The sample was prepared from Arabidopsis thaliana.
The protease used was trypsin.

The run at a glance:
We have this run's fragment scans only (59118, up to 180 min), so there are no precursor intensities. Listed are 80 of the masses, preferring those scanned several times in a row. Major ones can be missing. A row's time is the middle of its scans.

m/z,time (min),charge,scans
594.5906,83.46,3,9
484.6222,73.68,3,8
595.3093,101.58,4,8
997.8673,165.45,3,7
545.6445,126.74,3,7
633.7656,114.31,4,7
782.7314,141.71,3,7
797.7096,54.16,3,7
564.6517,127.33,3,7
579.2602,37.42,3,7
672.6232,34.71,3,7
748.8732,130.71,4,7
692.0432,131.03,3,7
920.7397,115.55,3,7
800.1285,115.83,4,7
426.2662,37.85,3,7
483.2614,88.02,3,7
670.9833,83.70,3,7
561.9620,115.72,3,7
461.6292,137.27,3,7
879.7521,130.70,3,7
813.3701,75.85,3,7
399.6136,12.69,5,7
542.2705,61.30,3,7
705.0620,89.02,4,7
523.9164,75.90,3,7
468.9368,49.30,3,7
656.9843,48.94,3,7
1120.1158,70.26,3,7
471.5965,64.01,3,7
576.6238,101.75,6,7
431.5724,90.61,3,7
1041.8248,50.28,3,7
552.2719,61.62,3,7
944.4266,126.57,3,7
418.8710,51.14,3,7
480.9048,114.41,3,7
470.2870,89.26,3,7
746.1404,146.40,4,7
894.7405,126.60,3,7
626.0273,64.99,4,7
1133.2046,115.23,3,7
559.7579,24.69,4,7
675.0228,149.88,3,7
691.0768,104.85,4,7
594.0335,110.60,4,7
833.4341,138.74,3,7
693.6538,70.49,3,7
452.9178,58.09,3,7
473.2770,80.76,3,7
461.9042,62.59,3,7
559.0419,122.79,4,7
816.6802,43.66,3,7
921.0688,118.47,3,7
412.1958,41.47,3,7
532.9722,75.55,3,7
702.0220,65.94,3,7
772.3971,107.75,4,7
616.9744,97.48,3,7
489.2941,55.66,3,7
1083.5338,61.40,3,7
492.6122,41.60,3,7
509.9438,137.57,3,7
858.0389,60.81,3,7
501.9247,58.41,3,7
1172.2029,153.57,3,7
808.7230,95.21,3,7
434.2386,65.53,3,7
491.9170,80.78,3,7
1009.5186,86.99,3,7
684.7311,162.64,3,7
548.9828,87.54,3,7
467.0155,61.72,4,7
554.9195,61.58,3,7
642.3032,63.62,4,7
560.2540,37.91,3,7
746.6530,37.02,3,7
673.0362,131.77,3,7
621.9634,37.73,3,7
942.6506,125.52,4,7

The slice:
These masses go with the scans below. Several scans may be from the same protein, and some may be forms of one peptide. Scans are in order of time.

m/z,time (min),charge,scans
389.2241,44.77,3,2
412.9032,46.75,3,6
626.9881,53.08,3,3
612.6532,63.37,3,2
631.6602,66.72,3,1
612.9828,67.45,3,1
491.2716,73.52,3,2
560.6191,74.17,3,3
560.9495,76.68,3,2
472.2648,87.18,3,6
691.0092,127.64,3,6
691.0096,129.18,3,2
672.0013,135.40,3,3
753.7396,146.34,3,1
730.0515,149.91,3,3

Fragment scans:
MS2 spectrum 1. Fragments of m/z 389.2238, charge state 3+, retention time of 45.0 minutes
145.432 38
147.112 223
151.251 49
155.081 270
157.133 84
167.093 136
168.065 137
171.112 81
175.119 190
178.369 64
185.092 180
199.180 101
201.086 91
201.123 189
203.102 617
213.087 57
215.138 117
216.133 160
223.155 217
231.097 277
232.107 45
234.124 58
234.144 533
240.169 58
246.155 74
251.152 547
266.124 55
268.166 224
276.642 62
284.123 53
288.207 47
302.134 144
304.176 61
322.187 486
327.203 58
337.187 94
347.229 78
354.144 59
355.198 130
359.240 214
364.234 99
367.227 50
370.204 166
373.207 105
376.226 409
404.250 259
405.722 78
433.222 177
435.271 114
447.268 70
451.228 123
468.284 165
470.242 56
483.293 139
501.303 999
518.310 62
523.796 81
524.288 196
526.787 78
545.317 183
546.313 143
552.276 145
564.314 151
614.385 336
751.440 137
Interpretation: TEALHLPGISK (prob. 99%)
From: Transducin/WD40 repeat-like superfamily protein (TWD40-2, F4KIH8)
Fragment assignments:
  147.112 y1 +K
  234.144 y2 +S
  347.229 y3 +I
  404.250 y4 +G
  501.303 y5 +P
  251.152 y5^2+
  614.385 y6 +L
  751.440 y7 +H
  376.226 y7^2+
  468.284 y9^2+ +AL
  231.097 b2 +TE
  302.134 b3 +A
  552.276 b5 +LH
  276.642 b5^2+
  216.133 y2-H2O
  483.293 y5-H2O
  523.796 y10-H2O^2+
  524.288 y10-NH3^2+
  213.087 b2-H2O
  284.123 b3-H2O
  203.102 a2
  155.081 internal PG
  171.112 internal GI
  201.086 internal EA
  201.123 internal IS
  268.166 internal LPG
  322.187 internal ALH
  355.198 internal PGIS
  364.234 internal LHL
  435.271 internal ALHL
  451.228 internal EALH

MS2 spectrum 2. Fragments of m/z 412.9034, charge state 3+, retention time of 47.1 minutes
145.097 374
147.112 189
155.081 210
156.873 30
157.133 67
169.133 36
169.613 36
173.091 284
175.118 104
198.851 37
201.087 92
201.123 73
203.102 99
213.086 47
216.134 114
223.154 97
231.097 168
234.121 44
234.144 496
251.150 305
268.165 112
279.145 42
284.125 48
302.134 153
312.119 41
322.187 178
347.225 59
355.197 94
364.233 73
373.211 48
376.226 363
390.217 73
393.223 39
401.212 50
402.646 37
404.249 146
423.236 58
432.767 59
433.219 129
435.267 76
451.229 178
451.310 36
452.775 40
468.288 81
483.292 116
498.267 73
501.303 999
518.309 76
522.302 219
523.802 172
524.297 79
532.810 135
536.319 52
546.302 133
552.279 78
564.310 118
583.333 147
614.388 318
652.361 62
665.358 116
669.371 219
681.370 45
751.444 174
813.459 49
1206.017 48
Against scan 1, the neutral mass is about 71.04 Da heavier. Recurring here: scan 1's y3, y4, y5, y5^2+, y6, y7, y7^2+ and y9^2+. Moved by the same mass: that scan's b2 to 302.134 (b3 here).
Interpretation: ATEALHLPGISK (prob. 99%)
From: Transducin/WD40 repeat-like superfamily protein (TWD40-2, F4KIH8)
Fragment assignments:
  147.112 y1 +K
  234.144 y2 +S
  347.225 y3 +I
  404.249 y4 +G
  501.303 y5 +P
  251.150 y5^2+
  614.388 y6 +L
  751.444 y7 +H
  376.226 y7^2+
  432.767 y8^2+ +L
  468.288 y9^2+ +A
  532.810 y10^2+ +E
  583.333 y11^2+ +T
  173.091 b2 +AT
  302.134 b3 +E
  216.134 y2-H2O
  483.292 y5-H2O
  523.802 y10-H2O^2+
  524.297 y10-NH3^2+
  155.081 b2-H2O
  284.125 b3-H2O
  145.097 a2
  201.087 internal EA
  201.123 internal IS
  203.102 internal TE-CO
  213.086 internal TE-H2O
  231.097 internal TE
  268.165 internal LPG
  322.187 internal ALH
  355.197 internal PGIS
  364.233 internal LHL
  435.267 internal ALHL
  451.229 internal EALH

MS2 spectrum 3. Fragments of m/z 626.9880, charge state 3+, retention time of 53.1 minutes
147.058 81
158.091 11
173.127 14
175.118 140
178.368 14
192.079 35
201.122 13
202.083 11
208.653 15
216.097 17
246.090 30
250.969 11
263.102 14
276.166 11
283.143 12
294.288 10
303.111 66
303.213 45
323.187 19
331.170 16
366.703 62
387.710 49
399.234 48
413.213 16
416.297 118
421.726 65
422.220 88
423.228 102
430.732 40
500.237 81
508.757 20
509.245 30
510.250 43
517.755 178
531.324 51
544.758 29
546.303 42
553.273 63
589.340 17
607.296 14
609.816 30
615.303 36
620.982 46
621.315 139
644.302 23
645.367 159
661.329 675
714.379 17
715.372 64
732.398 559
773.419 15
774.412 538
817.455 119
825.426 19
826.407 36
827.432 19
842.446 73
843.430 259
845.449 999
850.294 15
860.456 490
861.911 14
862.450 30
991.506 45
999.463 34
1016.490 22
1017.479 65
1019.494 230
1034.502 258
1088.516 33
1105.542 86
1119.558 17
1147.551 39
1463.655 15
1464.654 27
Interpretation: unknown

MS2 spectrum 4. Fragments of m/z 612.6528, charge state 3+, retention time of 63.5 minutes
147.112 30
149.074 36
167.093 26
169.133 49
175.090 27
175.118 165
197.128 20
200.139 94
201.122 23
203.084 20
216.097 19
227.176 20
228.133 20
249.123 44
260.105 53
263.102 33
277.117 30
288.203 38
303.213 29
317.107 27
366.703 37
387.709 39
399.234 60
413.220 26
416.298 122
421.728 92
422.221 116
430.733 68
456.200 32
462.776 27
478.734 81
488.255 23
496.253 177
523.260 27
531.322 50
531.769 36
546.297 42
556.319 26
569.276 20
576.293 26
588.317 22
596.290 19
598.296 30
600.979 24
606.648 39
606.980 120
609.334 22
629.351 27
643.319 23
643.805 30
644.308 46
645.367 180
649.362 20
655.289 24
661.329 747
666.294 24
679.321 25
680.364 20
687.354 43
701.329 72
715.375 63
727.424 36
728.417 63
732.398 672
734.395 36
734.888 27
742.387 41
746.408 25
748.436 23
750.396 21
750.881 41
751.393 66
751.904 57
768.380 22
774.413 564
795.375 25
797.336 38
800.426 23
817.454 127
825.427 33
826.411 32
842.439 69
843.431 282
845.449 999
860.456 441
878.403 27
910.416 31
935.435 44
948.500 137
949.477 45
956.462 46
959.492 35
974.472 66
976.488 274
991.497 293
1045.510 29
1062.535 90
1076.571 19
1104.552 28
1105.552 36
Interpretation: RLEFDLAMQSNDLKR (prob. 99%)
From: Transducin/WD40 repeat-like superfamily protein (TWD40-2, F4KIH8)
Fragment assignments:
  175.118 y1 +R
  303.213 y2 +K
  416.298 y3 +L
  531.322 y4 +D
  645.367 y5 +N
  732.398 y6 +S
  366.703 y6^2+
  860.456 y7 +Q
  430.733 y7^2+
  991.497 y8 +M
  496.253 y8^2+
  1062.535 y9 +A
  531.769 y9^2+
  588.317 y10^2+ +L
  399.234 b3 +RLE
  661.329 b5 +FD
  774.413 b6 +L
  387.709 b6^2+
  845.449 b7 +A
  976.488 b8 +M
  1104.552 b9 +Q
  596.290 b10^2+ +S
  200.139 y3-NH3^2+
  715.375 y6-NH3
  842.439 y7-H2O
  843.431 y7-NH3
  421.728 y7-H2O^2+
  422.221 y7-NH3^2+
  974.472 y8-NH3
  1045.510 y9-NH3
  523.260 y9-NH3^2+
  643.319 b5-H2O
  644.308 b5-NH3
  817.454 a7
  948.500 a8
  606.648 prec-H2O^3+
  606.980 prec-NH3^3+
  175.090 internal AM-CO
  203.084 internal AM
  216.097 internal QS
  249.123 internal EF-CO
  260.105 internal MQ
  263.102 internal FD
  277.117 internal EF
  317.107 internal SND
  1105.552 b9 isotope

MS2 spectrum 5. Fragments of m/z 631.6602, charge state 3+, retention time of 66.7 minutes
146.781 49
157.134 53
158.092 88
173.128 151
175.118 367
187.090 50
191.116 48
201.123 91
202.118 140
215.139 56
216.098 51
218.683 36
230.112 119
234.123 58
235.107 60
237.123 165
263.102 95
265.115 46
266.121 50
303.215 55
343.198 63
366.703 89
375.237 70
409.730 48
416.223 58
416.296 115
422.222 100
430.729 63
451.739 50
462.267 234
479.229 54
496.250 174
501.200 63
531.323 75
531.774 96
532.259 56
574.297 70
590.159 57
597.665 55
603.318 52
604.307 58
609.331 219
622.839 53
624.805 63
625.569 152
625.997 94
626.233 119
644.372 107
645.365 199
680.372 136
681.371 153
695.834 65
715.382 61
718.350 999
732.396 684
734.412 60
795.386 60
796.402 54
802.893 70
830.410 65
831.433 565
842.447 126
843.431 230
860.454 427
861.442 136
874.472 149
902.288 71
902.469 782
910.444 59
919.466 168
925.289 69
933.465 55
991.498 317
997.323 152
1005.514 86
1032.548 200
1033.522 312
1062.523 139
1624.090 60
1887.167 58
Interpretation: (+57.02)-RLEFDLAMQSNDLKR (prob. 30%) or RLE(+57.02)FDLAMQSNDLKR (prob. 30%)
The peaks do not settle the modification site.
From: Transducin/WD40 repeat-like superfamily protein (TWD40-2, F4KIH8), if the peptide is right
Fragment assignments for the leading candidate:
  175.118 y1 +R
  303.215 y2 +K
  416.296 y3 +L
  531.323 y4 +D
  645.365 y5 +N
  732.396 y6 +S
  366.703 y6^2+
  860.454 y7 +Q
  430.729 y7^2+
  991.498 y8 +M
  496.250 y8^2+
  1062.523 y9 +A
  531.774 y9^2+
  603.318 b4
  718.350 b5 +D
  831.433 b6 +L
  416.223 b6^2+
  902.469 b7 +A
  451.739 b7^2+
  1033.522 b8 +M
  624.805 b10^2+ +QS
  158.092 y1-NH3
  715.382 y6-NH3
  842.447 y7-H2O
  843.431 y7-NH3
  422.222 y7-NH3^2+
  874.472 a7
  1005.514 a8
  216.098 internal QS
  235.107 internal FD-CO
  263.102 internal FD

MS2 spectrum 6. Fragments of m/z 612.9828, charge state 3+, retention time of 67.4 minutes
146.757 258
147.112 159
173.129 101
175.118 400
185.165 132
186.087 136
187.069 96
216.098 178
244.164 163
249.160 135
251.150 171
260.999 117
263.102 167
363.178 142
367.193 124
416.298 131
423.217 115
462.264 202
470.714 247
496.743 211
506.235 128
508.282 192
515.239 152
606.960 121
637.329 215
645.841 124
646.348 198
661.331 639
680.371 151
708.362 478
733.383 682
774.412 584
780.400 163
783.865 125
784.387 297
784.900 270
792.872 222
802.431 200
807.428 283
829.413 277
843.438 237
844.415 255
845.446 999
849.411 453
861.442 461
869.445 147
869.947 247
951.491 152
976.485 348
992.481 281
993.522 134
Relative to scan 4, this peptide measures about 0.99 Da heavier. The peaks in common include scan 4's b5, b6, b7, b8, y1 and y3. Moved by the same mass, divided by the ion's charge: that scan's y5 to 646.348, y6 to 733.383, y6^2+ to 367.193, y7 to 861.442, y8 to 992.481.
Interpretation: RLEFDLAMQSN(+0.98)DLKR (prob. 95%)
From: Transducin/WD40 repeat-like superfamily protein (TWD40-2, F4KIH8)
Fragment assignments:
  175.118 y1 +R
  416.298 y3 +LK
  646.348 y5 +N(+0.98)D
  733.383 y6 +S
  367.193 y6^2+
  861.442 y7 +Q
  992.481 y8 +M
  496.743 y8^2+
  661.331 b5
  774.412 b6 +L
  845.446 b7 +A
  976.485 b8 +M
  843.438 y7-H2O
  844.415 y7-NH3
  216.098 internal QS
  263.102 internal FD

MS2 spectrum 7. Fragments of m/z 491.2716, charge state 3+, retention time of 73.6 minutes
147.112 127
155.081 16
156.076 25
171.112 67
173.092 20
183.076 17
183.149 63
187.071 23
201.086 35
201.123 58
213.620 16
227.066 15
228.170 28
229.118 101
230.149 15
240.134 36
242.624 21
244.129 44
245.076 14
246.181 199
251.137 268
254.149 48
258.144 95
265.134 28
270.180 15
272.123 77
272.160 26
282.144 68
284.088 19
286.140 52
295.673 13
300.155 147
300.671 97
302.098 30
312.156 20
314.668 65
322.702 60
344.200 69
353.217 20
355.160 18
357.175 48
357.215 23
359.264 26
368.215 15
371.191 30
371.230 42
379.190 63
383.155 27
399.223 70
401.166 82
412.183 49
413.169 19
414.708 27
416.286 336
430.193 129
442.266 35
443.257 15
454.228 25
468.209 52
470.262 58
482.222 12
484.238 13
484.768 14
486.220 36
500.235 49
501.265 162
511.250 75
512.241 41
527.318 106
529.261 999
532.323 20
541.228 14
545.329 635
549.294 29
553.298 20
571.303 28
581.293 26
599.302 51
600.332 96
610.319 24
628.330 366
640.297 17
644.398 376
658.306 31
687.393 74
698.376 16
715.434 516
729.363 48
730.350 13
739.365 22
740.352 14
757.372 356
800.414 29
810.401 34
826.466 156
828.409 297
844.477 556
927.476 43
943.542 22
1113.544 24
Interpretation: KED(+57.02)VVEAVEGIVK (prob. 65%) or (+57.02)-KEDVVEAVEGIVK (prob. 20%)
The peaks do not settle the modification site.
From: Transducin/WD40 repeat-like superfamily protein (TWD40-2, F4KIH8)
Fragment assignments for the leading candidate:
  147.112 y1 +K
  246.181 y2 +V
  359.264 y3 +I
  416.286 y4 +G
  545.329 y5 +E
  644.398 y6 +V
  322.702 y6^2+
  715.434 y7 +A
  844.477 y8 +E
  943.542 y9 +V
  258.144 b2 +KE
  430.193 b3 +D(+57.02)
  529.261 b4 +V
  265.134 b4^2+
  628.330 b5 +V
  314.668 b5^2+
  757.372 b6 +E
  379.190 b6^2+
  828.409 b7 +A
  414.708 b7^2+
  927.476 b8 +V
  1113.544 b10 +EG
  228.170 y2-H2O
  527.318 y5-H2O
  826.466 y8-H2O
  240.134 b2-H2O
  412.183 b3-H2O
  413.169 b3-NH3
  511.250 b4-H2O
  610.319 b5-H2O
  739.365 b6-H2O
  740.352 b6-NH3
  810.401 b7-H2O
  230.149 a2
  501.265 a4
  600.332 a5
  800.414 a7
  171.112 internal AV
  173.092 internal EA-CO
  183.076 internal EA-H2O
  187.071 internal EG
  201.086 internal EA
  201.123 internal VE-CO
  229.118 internal VE
  244.129 internal D(+57.02)V-CO
  270.180 internal GIV
  272.123 internal D(+57.02)V
  282.144 internal VEA-H2O
  284.088 internal ED(+57.02)-H2O
  286.140 internal VEG
  300.155 internal VEA
  302.098 internal ED(+57.02)
  357.175 internal AVEG
  371.191 internal D(+57.02)VV
  383.155 internal ED(+57.02)V-H2O
  399.223 internal VVEA
  401.166 internal ED(+57.02)V
  500.235 internal ED(+57.02)VV

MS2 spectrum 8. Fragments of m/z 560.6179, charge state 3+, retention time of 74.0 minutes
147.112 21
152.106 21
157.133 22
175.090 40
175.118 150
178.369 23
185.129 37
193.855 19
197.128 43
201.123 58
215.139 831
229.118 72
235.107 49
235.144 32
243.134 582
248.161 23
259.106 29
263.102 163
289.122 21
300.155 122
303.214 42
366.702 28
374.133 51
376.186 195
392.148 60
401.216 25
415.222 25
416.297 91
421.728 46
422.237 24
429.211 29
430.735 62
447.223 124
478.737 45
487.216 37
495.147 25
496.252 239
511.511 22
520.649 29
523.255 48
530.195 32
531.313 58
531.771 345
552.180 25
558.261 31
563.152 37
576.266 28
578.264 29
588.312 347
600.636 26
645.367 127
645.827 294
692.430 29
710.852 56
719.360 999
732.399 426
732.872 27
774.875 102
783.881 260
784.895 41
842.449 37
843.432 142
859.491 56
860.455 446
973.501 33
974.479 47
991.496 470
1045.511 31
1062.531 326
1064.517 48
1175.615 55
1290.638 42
Compared with scan 4, the neutral mass is about 156.10 Da lighter. Recurring here: that scan's y6^2+, y7, y7^2+, y8, y8^2+, y9, y9^2+ and y10^2+. Shifted by that mass: scan 4's b3 to 243.134 (b2 here).
Interpretation: LEFDLAMQSNDLKR (prob. 99%)
From: Transducin/WD40 repeat-like superfamily protein (TWD40-2, F4KIH8)
Fragment assignments:
  175.118 y1 +R
  303.214 y2 +K
  416.297 y3 +L
  645.367 y5 +ND
  732.399 y6 +S
  366.702 y6^2+
  860.455 y7 +Q
  430.735 y7^2+
  991.496 y8 +M
  496.252 y8^2+
  1062.531 y9 +A
  531.771 y9^2+
  1175.615 y10 +L
  588.312 y10^2+
  1290.638 y11 +D
  645.827 y11^2+
  719.360 y12^2+ +F
  783.881 y13^2+ +E
  243.134 b2 +LE
  842.449 y7-H2O
  843.432 y7-NH3
  421.728 y7-H2O^2+
  974.479 y8-NH3
  1045.511 y9-NH3
  523.255 y9-NH3^2+
  710.852 y12-NH3^2+
  774.875 y13-H2O^2+
  487.216 b4-H2O
  215.139 a2
  157.133 internal LA-CO
  185.129 internal LA
  201.123 internal DL-CO
  229.118 internal DL
  235.107 internal FD-CO
  263.102 internal FD
  300.155 internal DLA
  374.133 internal EFD-H2O
  376.186 internal FDL
  392.148 internal EFD
  447.223 internal FDLA

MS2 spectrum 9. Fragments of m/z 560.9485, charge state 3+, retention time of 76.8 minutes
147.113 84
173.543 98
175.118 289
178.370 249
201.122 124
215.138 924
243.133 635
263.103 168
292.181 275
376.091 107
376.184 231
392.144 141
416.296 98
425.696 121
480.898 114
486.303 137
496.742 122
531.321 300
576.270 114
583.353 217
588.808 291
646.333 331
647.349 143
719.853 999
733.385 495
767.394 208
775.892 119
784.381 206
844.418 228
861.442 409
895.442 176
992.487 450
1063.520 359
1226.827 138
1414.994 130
Compared with scan 8, the neutral mass is about 0.99 Da heavier. Recurring here: scan 8's b2, y1 and y3. Shifted by that mass, divided by the ion's charge: scan 8's y6 to 733.385, y7 to 861.442, y8 to 992.487, y8^2+ to 496.742, y9 to 1063.520.
Interpretation: LEFDLAMQSN(+0.98)DLKR (prob. 98%)
From: Transducin/WD40 repeat-like superfamily protein (TWD40-2, F4KIH8)
Fragment assignments:
  175.118 y1 +R
  416.296 y3 +LK
  531.321 y4 +D
  733.385 y6 +SN(+0.98)
  861.442 y7 +Q
  992.487 y8 +M
  496.742 y8^2+
  1063.520 y9 +A
  588.808 y10^2+ +L
  719.853 y12^2+ +FD
  784.381 y13^2+ +E
  243.133 b2 +LE
  844.418 y7-NH3
  215.138 a2
  263.103 internal FD
  376.184 internal FDL
  392.144 internal EFD

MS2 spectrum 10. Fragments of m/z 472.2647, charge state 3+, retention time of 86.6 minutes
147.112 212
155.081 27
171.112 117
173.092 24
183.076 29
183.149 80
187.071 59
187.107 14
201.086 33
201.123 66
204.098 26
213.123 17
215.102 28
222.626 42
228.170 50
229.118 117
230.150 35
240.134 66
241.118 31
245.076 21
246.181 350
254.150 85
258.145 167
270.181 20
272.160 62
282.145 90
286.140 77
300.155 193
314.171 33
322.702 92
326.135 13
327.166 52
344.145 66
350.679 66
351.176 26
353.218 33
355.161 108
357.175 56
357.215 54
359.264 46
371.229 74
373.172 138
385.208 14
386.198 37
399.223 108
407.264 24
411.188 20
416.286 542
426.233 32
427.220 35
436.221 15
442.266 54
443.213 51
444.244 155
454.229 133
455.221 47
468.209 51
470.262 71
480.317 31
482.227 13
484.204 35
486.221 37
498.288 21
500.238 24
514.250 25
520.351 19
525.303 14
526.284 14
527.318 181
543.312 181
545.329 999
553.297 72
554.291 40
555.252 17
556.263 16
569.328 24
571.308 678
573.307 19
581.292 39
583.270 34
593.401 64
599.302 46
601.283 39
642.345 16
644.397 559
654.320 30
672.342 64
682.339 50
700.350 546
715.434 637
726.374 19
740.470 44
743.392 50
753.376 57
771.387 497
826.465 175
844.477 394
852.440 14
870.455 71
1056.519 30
Interpretation: KEDVVEAVEGIVK (prob. 99%)
From: Transducin/WD40 repeat-like superfamily protein (TWD40-2, F4KIH8)
Fragment assignments:
  147.112 y1 +K
  246.181 y2 +V
  359.264 y3 +I
  416.286 y4 +G
  545.329 y5 +E
  644.397 y6 +V
  322.702 y6^2+
  715.434 y7 +A
  844.477 y8 +E
  258.145 b2 +KE
  373.172 b3 +D
  571.308 b5 +VV
  700.350 b6 +E
  350.679 b6^2+
  771.387 b7 +A
  386.198 b7^2+
  870.455 b8 +V
  1056.519 b10 +EG
  228.170 y2-H2O
  527.318 y5-H2O
  826.465 y8-H2O
  240.134 b2-H2O
  241.118 b2-NH3
  355.161 b3-H2O
  454.229 b4-H2O
  553.297 b5-H2O
  682.339 b6-H2O
  753.376 b7-H2O
  852.440 b8-H2O
  427.220 b8-NH3^2+
  230.150 a2
  543.312 a5
  743.392 a7
  171.112 internal AV
  173.092 internal EA-CO
  183.076 internal EA-H2O
  187.071 internal EG
  187.107 internal DV-CO
  201.086 internal EA
  201.123 internal VE-CO
  215.102 internal DV
  229.118 internal VE
  245.076 internal ED
  270.181 internal GIV
  282.145 internal VEA-H2O
  286.140 internal VEG
  300.155 internal VEA
  314.171 internal DVV
  326.135 internal EDV-H2O
  344.145 internal EDV
  357.175 internal AVEG
  399.223 internal VVEA
  443.213 internal EDVV

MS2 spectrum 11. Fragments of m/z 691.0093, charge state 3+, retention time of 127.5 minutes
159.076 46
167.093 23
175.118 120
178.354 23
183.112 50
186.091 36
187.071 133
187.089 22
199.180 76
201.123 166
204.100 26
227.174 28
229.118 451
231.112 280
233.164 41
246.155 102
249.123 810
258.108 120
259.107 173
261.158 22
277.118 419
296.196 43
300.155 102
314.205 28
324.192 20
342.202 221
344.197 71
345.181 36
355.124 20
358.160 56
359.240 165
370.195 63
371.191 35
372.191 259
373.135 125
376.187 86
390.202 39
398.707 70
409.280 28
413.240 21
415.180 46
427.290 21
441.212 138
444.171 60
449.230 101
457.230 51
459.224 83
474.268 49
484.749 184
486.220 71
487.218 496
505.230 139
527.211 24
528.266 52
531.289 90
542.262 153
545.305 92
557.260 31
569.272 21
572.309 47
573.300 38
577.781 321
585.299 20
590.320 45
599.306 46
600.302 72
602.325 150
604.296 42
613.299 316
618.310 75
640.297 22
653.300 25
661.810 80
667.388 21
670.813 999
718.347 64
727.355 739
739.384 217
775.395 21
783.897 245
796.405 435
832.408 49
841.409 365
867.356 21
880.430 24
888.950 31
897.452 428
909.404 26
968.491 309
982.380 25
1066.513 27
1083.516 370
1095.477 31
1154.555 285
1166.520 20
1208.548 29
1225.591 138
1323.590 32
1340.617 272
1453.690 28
Interpretation: EFLDLIDAADATGHAD(+57.02)IAR (prob. 45%) or EFLDLIDAADATGH(+57.02)ADIAR (prob. 25%)
The peaks do not settle the modification site.
From: Transducin/WD40 repeat-like superfamily protein (TWD40-2, F4KIH8), if the peptide is right
Fragment assignments for the leading candidate:
  175.118 y1 +R
  246.155 y2 +A
  359.240 y3 +I
  531.289 y4 +D(+57.02)
  602.325 y5 +A
  739.384 y6 +H
  370.195 y6^2+
  796.405 y7 +G
  398.707 y7^2+
  897.452 y8 +T
  449.230 y8^2+
  968.491 y9 +A
  484.749 y9^2+
  1083.516 y10 +D
  542.262 y10^2+
  1154.555 y11 +A
  577.781 y11^2+
  1225.591 y12 +A
  613.299 y12^2+
  1340.617 y13 +D
  670.813 y13^2+
  1453.690 y14 +I
  727.355 y14^2+
  783.897 y15^2+ +L
  841.409 y16^2+ +D
  277.118 b2 +EF
  390.202 b3 +L
  505.230 b4 +D
  618.310 b5 +L
  585.299 y5-NH3
  880.430 y8-NH3
  569.272 y11-NH3^2+
  604.296 y12-H2O^2+
  1323.590 y13-NH3
  661.810 y13-H2O^2+
  718.347 y14-H2O^2+
  832.408 y16-H2O^2+
  888.950 y17-H2O^2+
  259.107 b2-H2O
  372.191 b3-H2O
  487.218 b4-H2O
  600.302 b5-H2O
  249.123 a2
  590.320 a5
  159.076 internal TG
  187.071 internal DA
  199.180 internal LI-CO
  201.123 internal LD-CO
  227.174 internal LI
  229.118 internal LD
  233.164 internal FL-CO
  258.108 internal DAA
  261.158 internal FL
  300.155 internal IDA
  342.202 internal LDL
  371.191 internal IDAA
  373.135 internal DAAD
  376.187 internal FLD
  413.240 internal LIDA
  457.230 internal DLID

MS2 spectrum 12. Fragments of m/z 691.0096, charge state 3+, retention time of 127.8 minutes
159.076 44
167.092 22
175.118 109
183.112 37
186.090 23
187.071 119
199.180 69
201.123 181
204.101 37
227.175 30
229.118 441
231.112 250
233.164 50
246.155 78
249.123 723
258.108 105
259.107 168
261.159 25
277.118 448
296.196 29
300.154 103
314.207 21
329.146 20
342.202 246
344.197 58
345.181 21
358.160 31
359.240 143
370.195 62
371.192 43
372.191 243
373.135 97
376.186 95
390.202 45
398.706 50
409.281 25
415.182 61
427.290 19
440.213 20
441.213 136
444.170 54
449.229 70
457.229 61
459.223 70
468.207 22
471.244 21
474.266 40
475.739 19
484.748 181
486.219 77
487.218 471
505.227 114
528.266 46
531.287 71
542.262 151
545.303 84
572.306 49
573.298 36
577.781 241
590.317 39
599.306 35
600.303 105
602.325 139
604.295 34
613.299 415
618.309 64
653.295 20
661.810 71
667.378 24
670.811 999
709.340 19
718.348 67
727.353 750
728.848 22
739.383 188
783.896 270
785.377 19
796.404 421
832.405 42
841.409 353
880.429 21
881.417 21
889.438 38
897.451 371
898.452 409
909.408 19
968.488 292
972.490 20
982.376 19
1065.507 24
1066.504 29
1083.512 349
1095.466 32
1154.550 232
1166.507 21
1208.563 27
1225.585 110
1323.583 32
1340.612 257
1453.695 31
Interpretation: EFLDLIDAADATGH(+57.02)ADIAR (prob. 60%) or EFLDLIDAADATGHAD(+57.02)IAR (prob. 10%)
The peaks do not settle the modification site.
From: Transducin/WD40 repeat-like superfamily protein (TWD40-2, F4KIH8), if the peptide is right
Fragment assignments for the leading candidate:
  175.118 y1 +R
  246.155 y2 +A
  359.240 y3 +I
  474.266 y4 +D
  545.303 y5 +A
  739.383 y6 +H(+57.02)
  370.195 y6^2+
  796.404 y7 +G
  398.706 y7^2+
  897.451 y8 +T
  449.229 y8^2+
  968.488 y9 +A
  484.748 y9^2+
  1083.512 y10 +D
  542.262 y10^2+
  1154.550 y11 +A
  577.781 y11^2+
  1225.585 y12 +A
  613.299 y12^2+
  1340.612 y13 +D
  670.811 y13^2+
  1453.695 y14 +I
  727.353 y14^2+
  783.896 y15^2+ +L
  841.409 y16^2+ +D
  277.118 b2 +EF
  390.202 b3 +L
  505.227 b4 +D
  618.309 b5 +L
  880.429 y8-NH3
  475.739 y9-H2O^2+
  1065.507 y10-H2O
  1208.563 y12-NH3
  604.295 y12-H2O^2+
  1323.583 y13-NH3
  661.810 y13-H2O^2+
  718.348 y14-H2O^2+
  832.405 y16-H2O^2+
  889.438 y17-NH3^2+
  259.107 b2-H2O
  372.191 b3-H2O
  487.218 b4-H2O
  600.303 b5-H2O
  249.123 a2
  590.317 a5
  159.076 internal TG
  187.071 internal DA
  199.180 internal LI-CO
  201.123 internal LD-CO
  227.175 internal LI
  229.118 internal LD
  233.164 internal FL-CO
  258.108 internal DAA
  261.159 internal FL
  300.154 internal IDA
  329.146 internal AADA
  342.202 internal LDL
  371.192 internal IDAA
  373.135 internal DAAD
  376.186 internal FLD
  457.229 internal DLID
  898.452 y8 isotope
  1066.504 y10-H2O isotope

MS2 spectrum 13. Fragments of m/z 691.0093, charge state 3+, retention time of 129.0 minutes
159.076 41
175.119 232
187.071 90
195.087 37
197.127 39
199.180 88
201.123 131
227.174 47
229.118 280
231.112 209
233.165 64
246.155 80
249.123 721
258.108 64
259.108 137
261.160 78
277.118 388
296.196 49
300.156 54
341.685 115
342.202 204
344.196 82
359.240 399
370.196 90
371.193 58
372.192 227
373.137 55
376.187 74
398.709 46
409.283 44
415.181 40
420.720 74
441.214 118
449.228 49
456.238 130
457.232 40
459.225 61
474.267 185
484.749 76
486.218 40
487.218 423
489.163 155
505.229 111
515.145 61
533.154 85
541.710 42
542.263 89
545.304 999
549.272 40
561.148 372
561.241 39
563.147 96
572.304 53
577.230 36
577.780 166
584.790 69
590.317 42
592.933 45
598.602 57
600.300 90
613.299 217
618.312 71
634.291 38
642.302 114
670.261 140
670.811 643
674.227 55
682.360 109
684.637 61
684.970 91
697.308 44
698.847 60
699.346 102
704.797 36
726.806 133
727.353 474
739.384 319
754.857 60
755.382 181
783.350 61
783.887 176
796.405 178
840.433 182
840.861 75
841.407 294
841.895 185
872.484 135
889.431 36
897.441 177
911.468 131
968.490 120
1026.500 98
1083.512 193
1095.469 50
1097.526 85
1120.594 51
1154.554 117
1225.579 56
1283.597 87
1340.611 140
Interpretation: EFLDLIDAADATGH(+57.02)ADIAR (prob. 45%) or EFLDLIDAAD(+57.02)ATGHADIAR (prob. 30%)
The peaks do not settle the modification site.
From: Transducin/WD40 repeat-like superfamily protein (TWD40-2, F4KIH8), if the peptide is right
Fragment assignments for the leading candidate:
  175.119 y1 +R
  246.155 y2 +A
  359.240 y3 +I
  474.267 y4 +D
  545.304 y5 +A
  739.384 y6 +H(+57.02)
  370.196 y6^2+
  796.405 y7 +G
  398.709 y7^2+
  449.228 y8^2+ +T
  968.490 y9 +A
  484.749 y9^2+
  1083.512 y10 +D
  542.263 y10^2+
  1154.554 y11 +A
  577.780 y11^2+
  1225.579 y12 +A
  613.299 y12^2+
  1340.611 y13 +D
  670.811 y13^2+
  727.353 y14^2+ +I
  783.887 y15^2+ +L
  841.407 y16^2+ +D
  277.118 b2 +EF
  505.229 b4 +LD
  618.312 b5 +L
  889.431 y17-NH3^2+
  259.108 b2-H2O
  372.192 b3-H2O
  487.218 b4-H2O
  600.300 b5-H2O
  754.857 b14-H2O^2+
  249.123 a2
  590.317 a5
  159.076 internal TG
  187.071 internal DA
  199.180 internal LI-CO
  201.123 internal LD-CO
  227.174 internal LI
  229.118 internal LD
  233.165 internal FL-CO
  258.108 internal DAA
  261.160 internal FL
  300.156 internal IDA
  342.202 internal LDL
  371.193 internal IDAA
  373.137 internal DAAD
  376.187 internal FLD
  457.232 internal DLID

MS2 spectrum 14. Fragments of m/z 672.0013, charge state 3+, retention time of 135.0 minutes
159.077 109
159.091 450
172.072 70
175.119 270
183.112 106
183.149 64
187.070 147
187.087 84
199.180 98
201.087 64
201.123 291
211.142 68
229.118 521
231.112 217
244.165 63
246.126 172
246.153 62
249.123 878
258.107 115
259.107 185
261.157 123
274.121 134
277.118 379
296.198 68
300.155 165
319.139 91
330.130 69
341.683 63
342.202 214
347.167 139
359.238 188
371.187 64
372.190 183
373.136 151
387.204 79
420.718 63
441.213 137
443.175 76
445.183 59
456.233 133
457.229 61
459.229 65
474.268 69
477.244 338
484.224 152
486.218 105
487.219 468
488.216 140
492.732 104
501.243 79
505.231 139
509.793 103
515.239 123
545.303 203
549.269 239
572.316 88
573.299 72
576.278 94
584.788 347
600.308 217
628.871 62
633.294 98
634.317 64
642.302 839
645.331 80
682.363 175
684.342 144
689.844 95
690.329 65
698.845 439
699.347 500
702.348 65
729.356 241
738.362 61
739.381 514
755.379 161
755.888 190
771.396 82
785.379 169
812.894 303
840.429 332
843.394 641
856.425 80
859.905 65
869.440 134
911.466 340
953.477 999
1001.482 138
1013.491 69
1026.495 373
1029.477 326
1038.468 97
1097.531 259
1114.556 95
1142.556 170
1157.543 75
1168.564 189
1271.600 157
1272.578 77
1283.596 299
Interpretation: EFLDLIDAADATGHADIAR (prob. 99%)
From: Transducin/WD40 repeat-like superfamily protein (TWD40-2, F4KIH8)
Fragment assignments:
  175.119 y1 +R
  246.153 y2 +A
  359.238 y3 +I
  474.268 y4 +D
  545.303 y5 +A
  682.363 y6 +H
  341.683 y6^2+
  739.381 y7 +G
  840.429 y8 +T
  420.718 y8^2+
  911.466 y9 +A
  456.233 y9^2+
  1026.495 y10 +D
  1097.531 y11 +A
  549.269 y11^2+
  1168.564 y12 +A
  584.788 y12^2+
  1283.596 y13 +D
  642.302 y13^2+
  698.845 y14^2+ +I
  755.379 y15^2+ +L
  812.894 y16^2+ +D
  869.440 y17^2+ +L
  277.118 b2 +EF
  505.231 b4 +LD
  576.278 y12-NH3^2+
  633.294 y13-H2O^2+
  689.844 y14-H2O^2+
  690.329 y14-NH3^2+
  259.107 b2-H2O
  372.190 b3-H2O
  487.219 b4-H2O
  600.308 b5-H2O
  249.123 a2
  159.077 internal TG
  187.070 internal DA
  201.123 internal LD-CO
  229.118 internal LD
  258.107 internal DAA
  261.157 internal FL
  300.155 internal IDA
  342.202 internal LDL
  373.136 internal DAAD
  457.229 internal DLID
  699.347 y14^2+ isotope
Probably mixed in: RGADSLENWLC(+57.02)INGFPATSIHGDR, charge 4, m/z 672.33; its peaks: y3 347.167, y4 484.224, y6 684.342, b7 729.356, b8 843.394, y8 856.425, y9 953.477, b9 1029.477, b10 1142.556

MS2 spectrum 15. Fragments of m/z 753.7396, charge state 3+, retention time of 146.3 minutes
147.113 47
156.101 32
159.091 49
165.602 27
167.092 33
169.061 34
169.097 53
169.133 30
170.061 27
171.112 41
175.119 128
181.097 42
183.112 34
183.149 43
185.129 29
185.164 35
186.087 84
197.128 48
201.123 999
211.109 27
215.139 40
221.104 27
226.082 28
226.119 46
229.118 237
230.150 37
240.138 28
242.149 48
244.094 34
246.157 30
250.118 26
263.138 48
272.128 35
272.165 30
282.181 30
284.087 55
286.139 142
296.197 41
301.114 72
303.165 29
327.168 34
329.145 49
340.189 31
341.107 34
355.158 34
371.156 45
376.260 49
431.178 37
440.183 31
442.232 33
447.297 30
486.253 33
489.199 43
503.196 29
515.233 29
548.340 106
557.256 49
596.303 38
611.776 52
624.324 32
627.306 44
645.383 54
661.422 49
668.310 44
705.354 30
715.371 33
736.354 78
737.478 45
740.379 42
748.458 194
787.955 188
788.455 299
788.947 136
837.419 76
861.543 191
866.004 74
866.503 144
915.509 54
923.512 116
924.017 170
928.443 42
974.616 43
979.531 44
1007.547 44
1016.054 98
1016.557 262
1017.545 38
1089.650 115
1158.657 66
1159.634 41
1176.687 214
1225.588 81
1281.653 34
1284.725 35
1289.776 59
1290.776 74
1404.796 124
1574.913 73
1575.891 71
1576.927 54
Interpretation: DIGQDGVGLDLSDILSLTATKK (prob. 99%)
From: Transducin/WD40 repeat-like superfamily protein (TWD40-2, F4KIH8)
Fragment assignments:
  147.113 y1 +K
  376.260 y3 +TK
  447.297 y4 +A
  548.340 y5 +T
  661.422 y6 +L
  748.458 y7 +S
  861.543 y8 +L
  974.616 y9 +I
  1089.650 y10 +D
  1176.687 y11 +S
  1289.776 y12 +L
  645.383 y12^2+
  1404.796 y13 +D
  1574.913 y15 +GL
  787.955 y15^2+
  866.004 y17^2+ +GV
  923.512 y18^2+ +D
  1016.054 y20^2+ +GQ
  229.118 b2 +DI
  286.139 b3 +G
  1158.657 y11-H2O
  1007.547 y20-NH3^2+
  211.109 b2-H2O
  837.419 b9-H2O
  201.123 a2
  171.112 internal IG
  186.087 internal GQ
  197.128 internal LT-H2O
  215.139 internal LT
  230.150 internal TK
  244.094 internal QD
  301.114 internal GQD
  329.145 internal DGVG
  431.178 internal DLSD
  788.455 y15^2+ isotope
  866.503 y17^2+ isotope
  924.017 y18^2+ isotope
  1290.776 y12 isotope

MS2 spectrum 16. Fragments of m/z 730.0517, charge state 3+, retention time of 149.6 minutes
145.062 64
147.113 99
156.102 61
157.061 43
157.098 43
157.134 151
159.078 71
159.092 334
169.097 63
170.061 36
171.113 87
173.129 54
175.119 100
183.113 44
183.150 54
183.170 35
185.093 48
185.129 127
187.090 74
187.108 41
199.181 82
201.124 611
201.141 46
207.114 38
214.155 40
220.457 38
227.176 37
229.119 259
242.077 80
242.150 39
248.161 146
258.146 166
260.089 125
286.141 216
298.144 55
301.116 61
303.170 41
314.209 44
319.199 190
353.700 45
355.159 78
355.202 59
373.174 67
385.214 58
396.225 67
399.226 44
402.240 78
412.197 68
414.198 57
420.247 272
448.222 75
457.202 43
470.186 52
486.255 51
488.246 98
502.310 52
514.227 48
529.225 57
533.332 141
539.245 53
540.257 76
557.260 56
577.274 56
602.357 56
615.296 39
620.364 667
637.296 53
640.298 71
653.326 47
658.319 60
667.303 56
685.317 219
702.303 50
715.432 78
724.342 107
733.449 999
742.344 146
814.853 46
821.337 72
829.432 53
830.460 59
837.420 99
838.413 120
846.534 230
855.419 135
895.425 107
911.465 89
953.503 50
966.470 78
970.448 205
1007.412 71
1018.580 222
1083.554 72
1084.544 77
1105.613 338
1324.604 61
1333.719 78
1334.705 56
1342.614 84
Relative to scan 15, the neutral mass is about 71.06 Da lighter. Shared peaks include that scan's b2, b3 and y1. Shifted by that mass, divided by the ion's charge: that scan's y10 to 1018.580 (y9 here), y11 to 1105.613 (y10 here), y13 to 1333.719 (y12 here), y17^2+ to 830.460 (y16^2+ here).
Interpretation: DIGQDGVGLDLSD(+57.02)ILSLTATK (prob. 90%)
From: Transducin/WD40 repeat-like superfamily protein (TWD40-2, F4KIH8)
Fragment assignments:
  147.113 y1 +K
  248.161 y2 +T
  319.199 y3 +A
  420.247 y4 +T
  533.332 y5 +L
  620.364 y6 +S
  733.449 y7 +L
  846.534 y8 +I
  1018.580 y9 +D(+57.02)
  1105.613 y10 +S
  1333.719 y12 +DL
  830.460 y16^2+
  229.119 b2 +DI
  286.141 b3 +G
  414.198 b4 +Q
  529.225 b5 +D
  685.317 b7 +GV
  742.344 b8 +G
  855.419 b9 +L
  970.448 b10 +D
  1342.614 b13 +LSD(+57.02)
  402.240 y4-H2O
  602.357 y6-H2O
  715.432 y7-H2O
  667.303 b7-H2O
  837.420 b9-H2O
  1324.604 b13-H2O
  201.124 a2
  258.146 a3
  157.098 internal GV
  171.113 internal IG
  199.181 internal IL-CO
  227.176 internal IL
  242.077 internal SD(+57.02)-H2O
  260.089 internal SD(+57.02)
  301.116 internal GQD
  314.209 internal ILS
  355.159 internal LSD(+57.02)-H2O
  373.174 internal LSD(+57.02)
  399.226 internal D(+57.02)IL
  486.255 internal LSD(+57.02)I

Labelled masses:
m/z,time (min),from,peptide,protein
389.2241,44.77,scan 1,TEALHLPGISK,TWD40-2
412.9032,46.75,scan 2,ATEALHLPGISK,TWD40-2
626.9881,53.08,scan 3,not assigned,-
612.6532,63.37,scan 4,RLEFDLAMQSNDLKR,TWD40-2
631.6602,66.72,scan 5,(+57.02)-RLEFDLAMQSNDLKR (only a guess),"TWD40-2, if the peptide is right"
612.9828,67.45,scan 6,RLEFDLAMQSN(+0.98)DLKR,TWD40-2
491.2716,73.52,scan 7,KED(+57.02)VVEAVEGIVK (site uncertain),TWD40-2
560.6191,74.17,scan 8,LEFDLAMQSNDLKR,TWD40-2
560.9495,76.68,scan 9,LEFDLAMQSN(+0.98)DLKR,TWD40-2
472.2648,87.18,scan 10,KEDVVEAVEGIVK,TWD40-2
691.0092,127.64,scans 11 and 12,EFLDLIDAADATGH(+57.02)ADIAR (uncertain),"TWD40-2, if the peptide is right"
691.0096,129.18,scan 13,EFLDLIDAADATGH(+57.02)ADIAR (only a guess),"TWD40-2, if the peptide is right"
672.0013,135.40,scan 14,EFLDLIDAADATGHADIAR,TWD40-2
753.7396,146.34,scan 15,DIGQDGVGLDLSDILSLTATKK,TWD40-2
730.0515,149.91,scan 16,DIGQDGVGLDLSD(+57.02)ILSLTATK,TWD40-2

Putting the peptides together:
- Scans 1, 2, 4, 6, 7, 8, 9, 10, 14, 15 and 16: 8 peptides of Transducin/WD40 repeat-like superfamily protein (TWD40-2, F4KIH8). These scans cover residues 938-964, 977-1010 and 1014-1032 of its 1377 residues. Scans 5, 11, 12 and 13 may belong here too.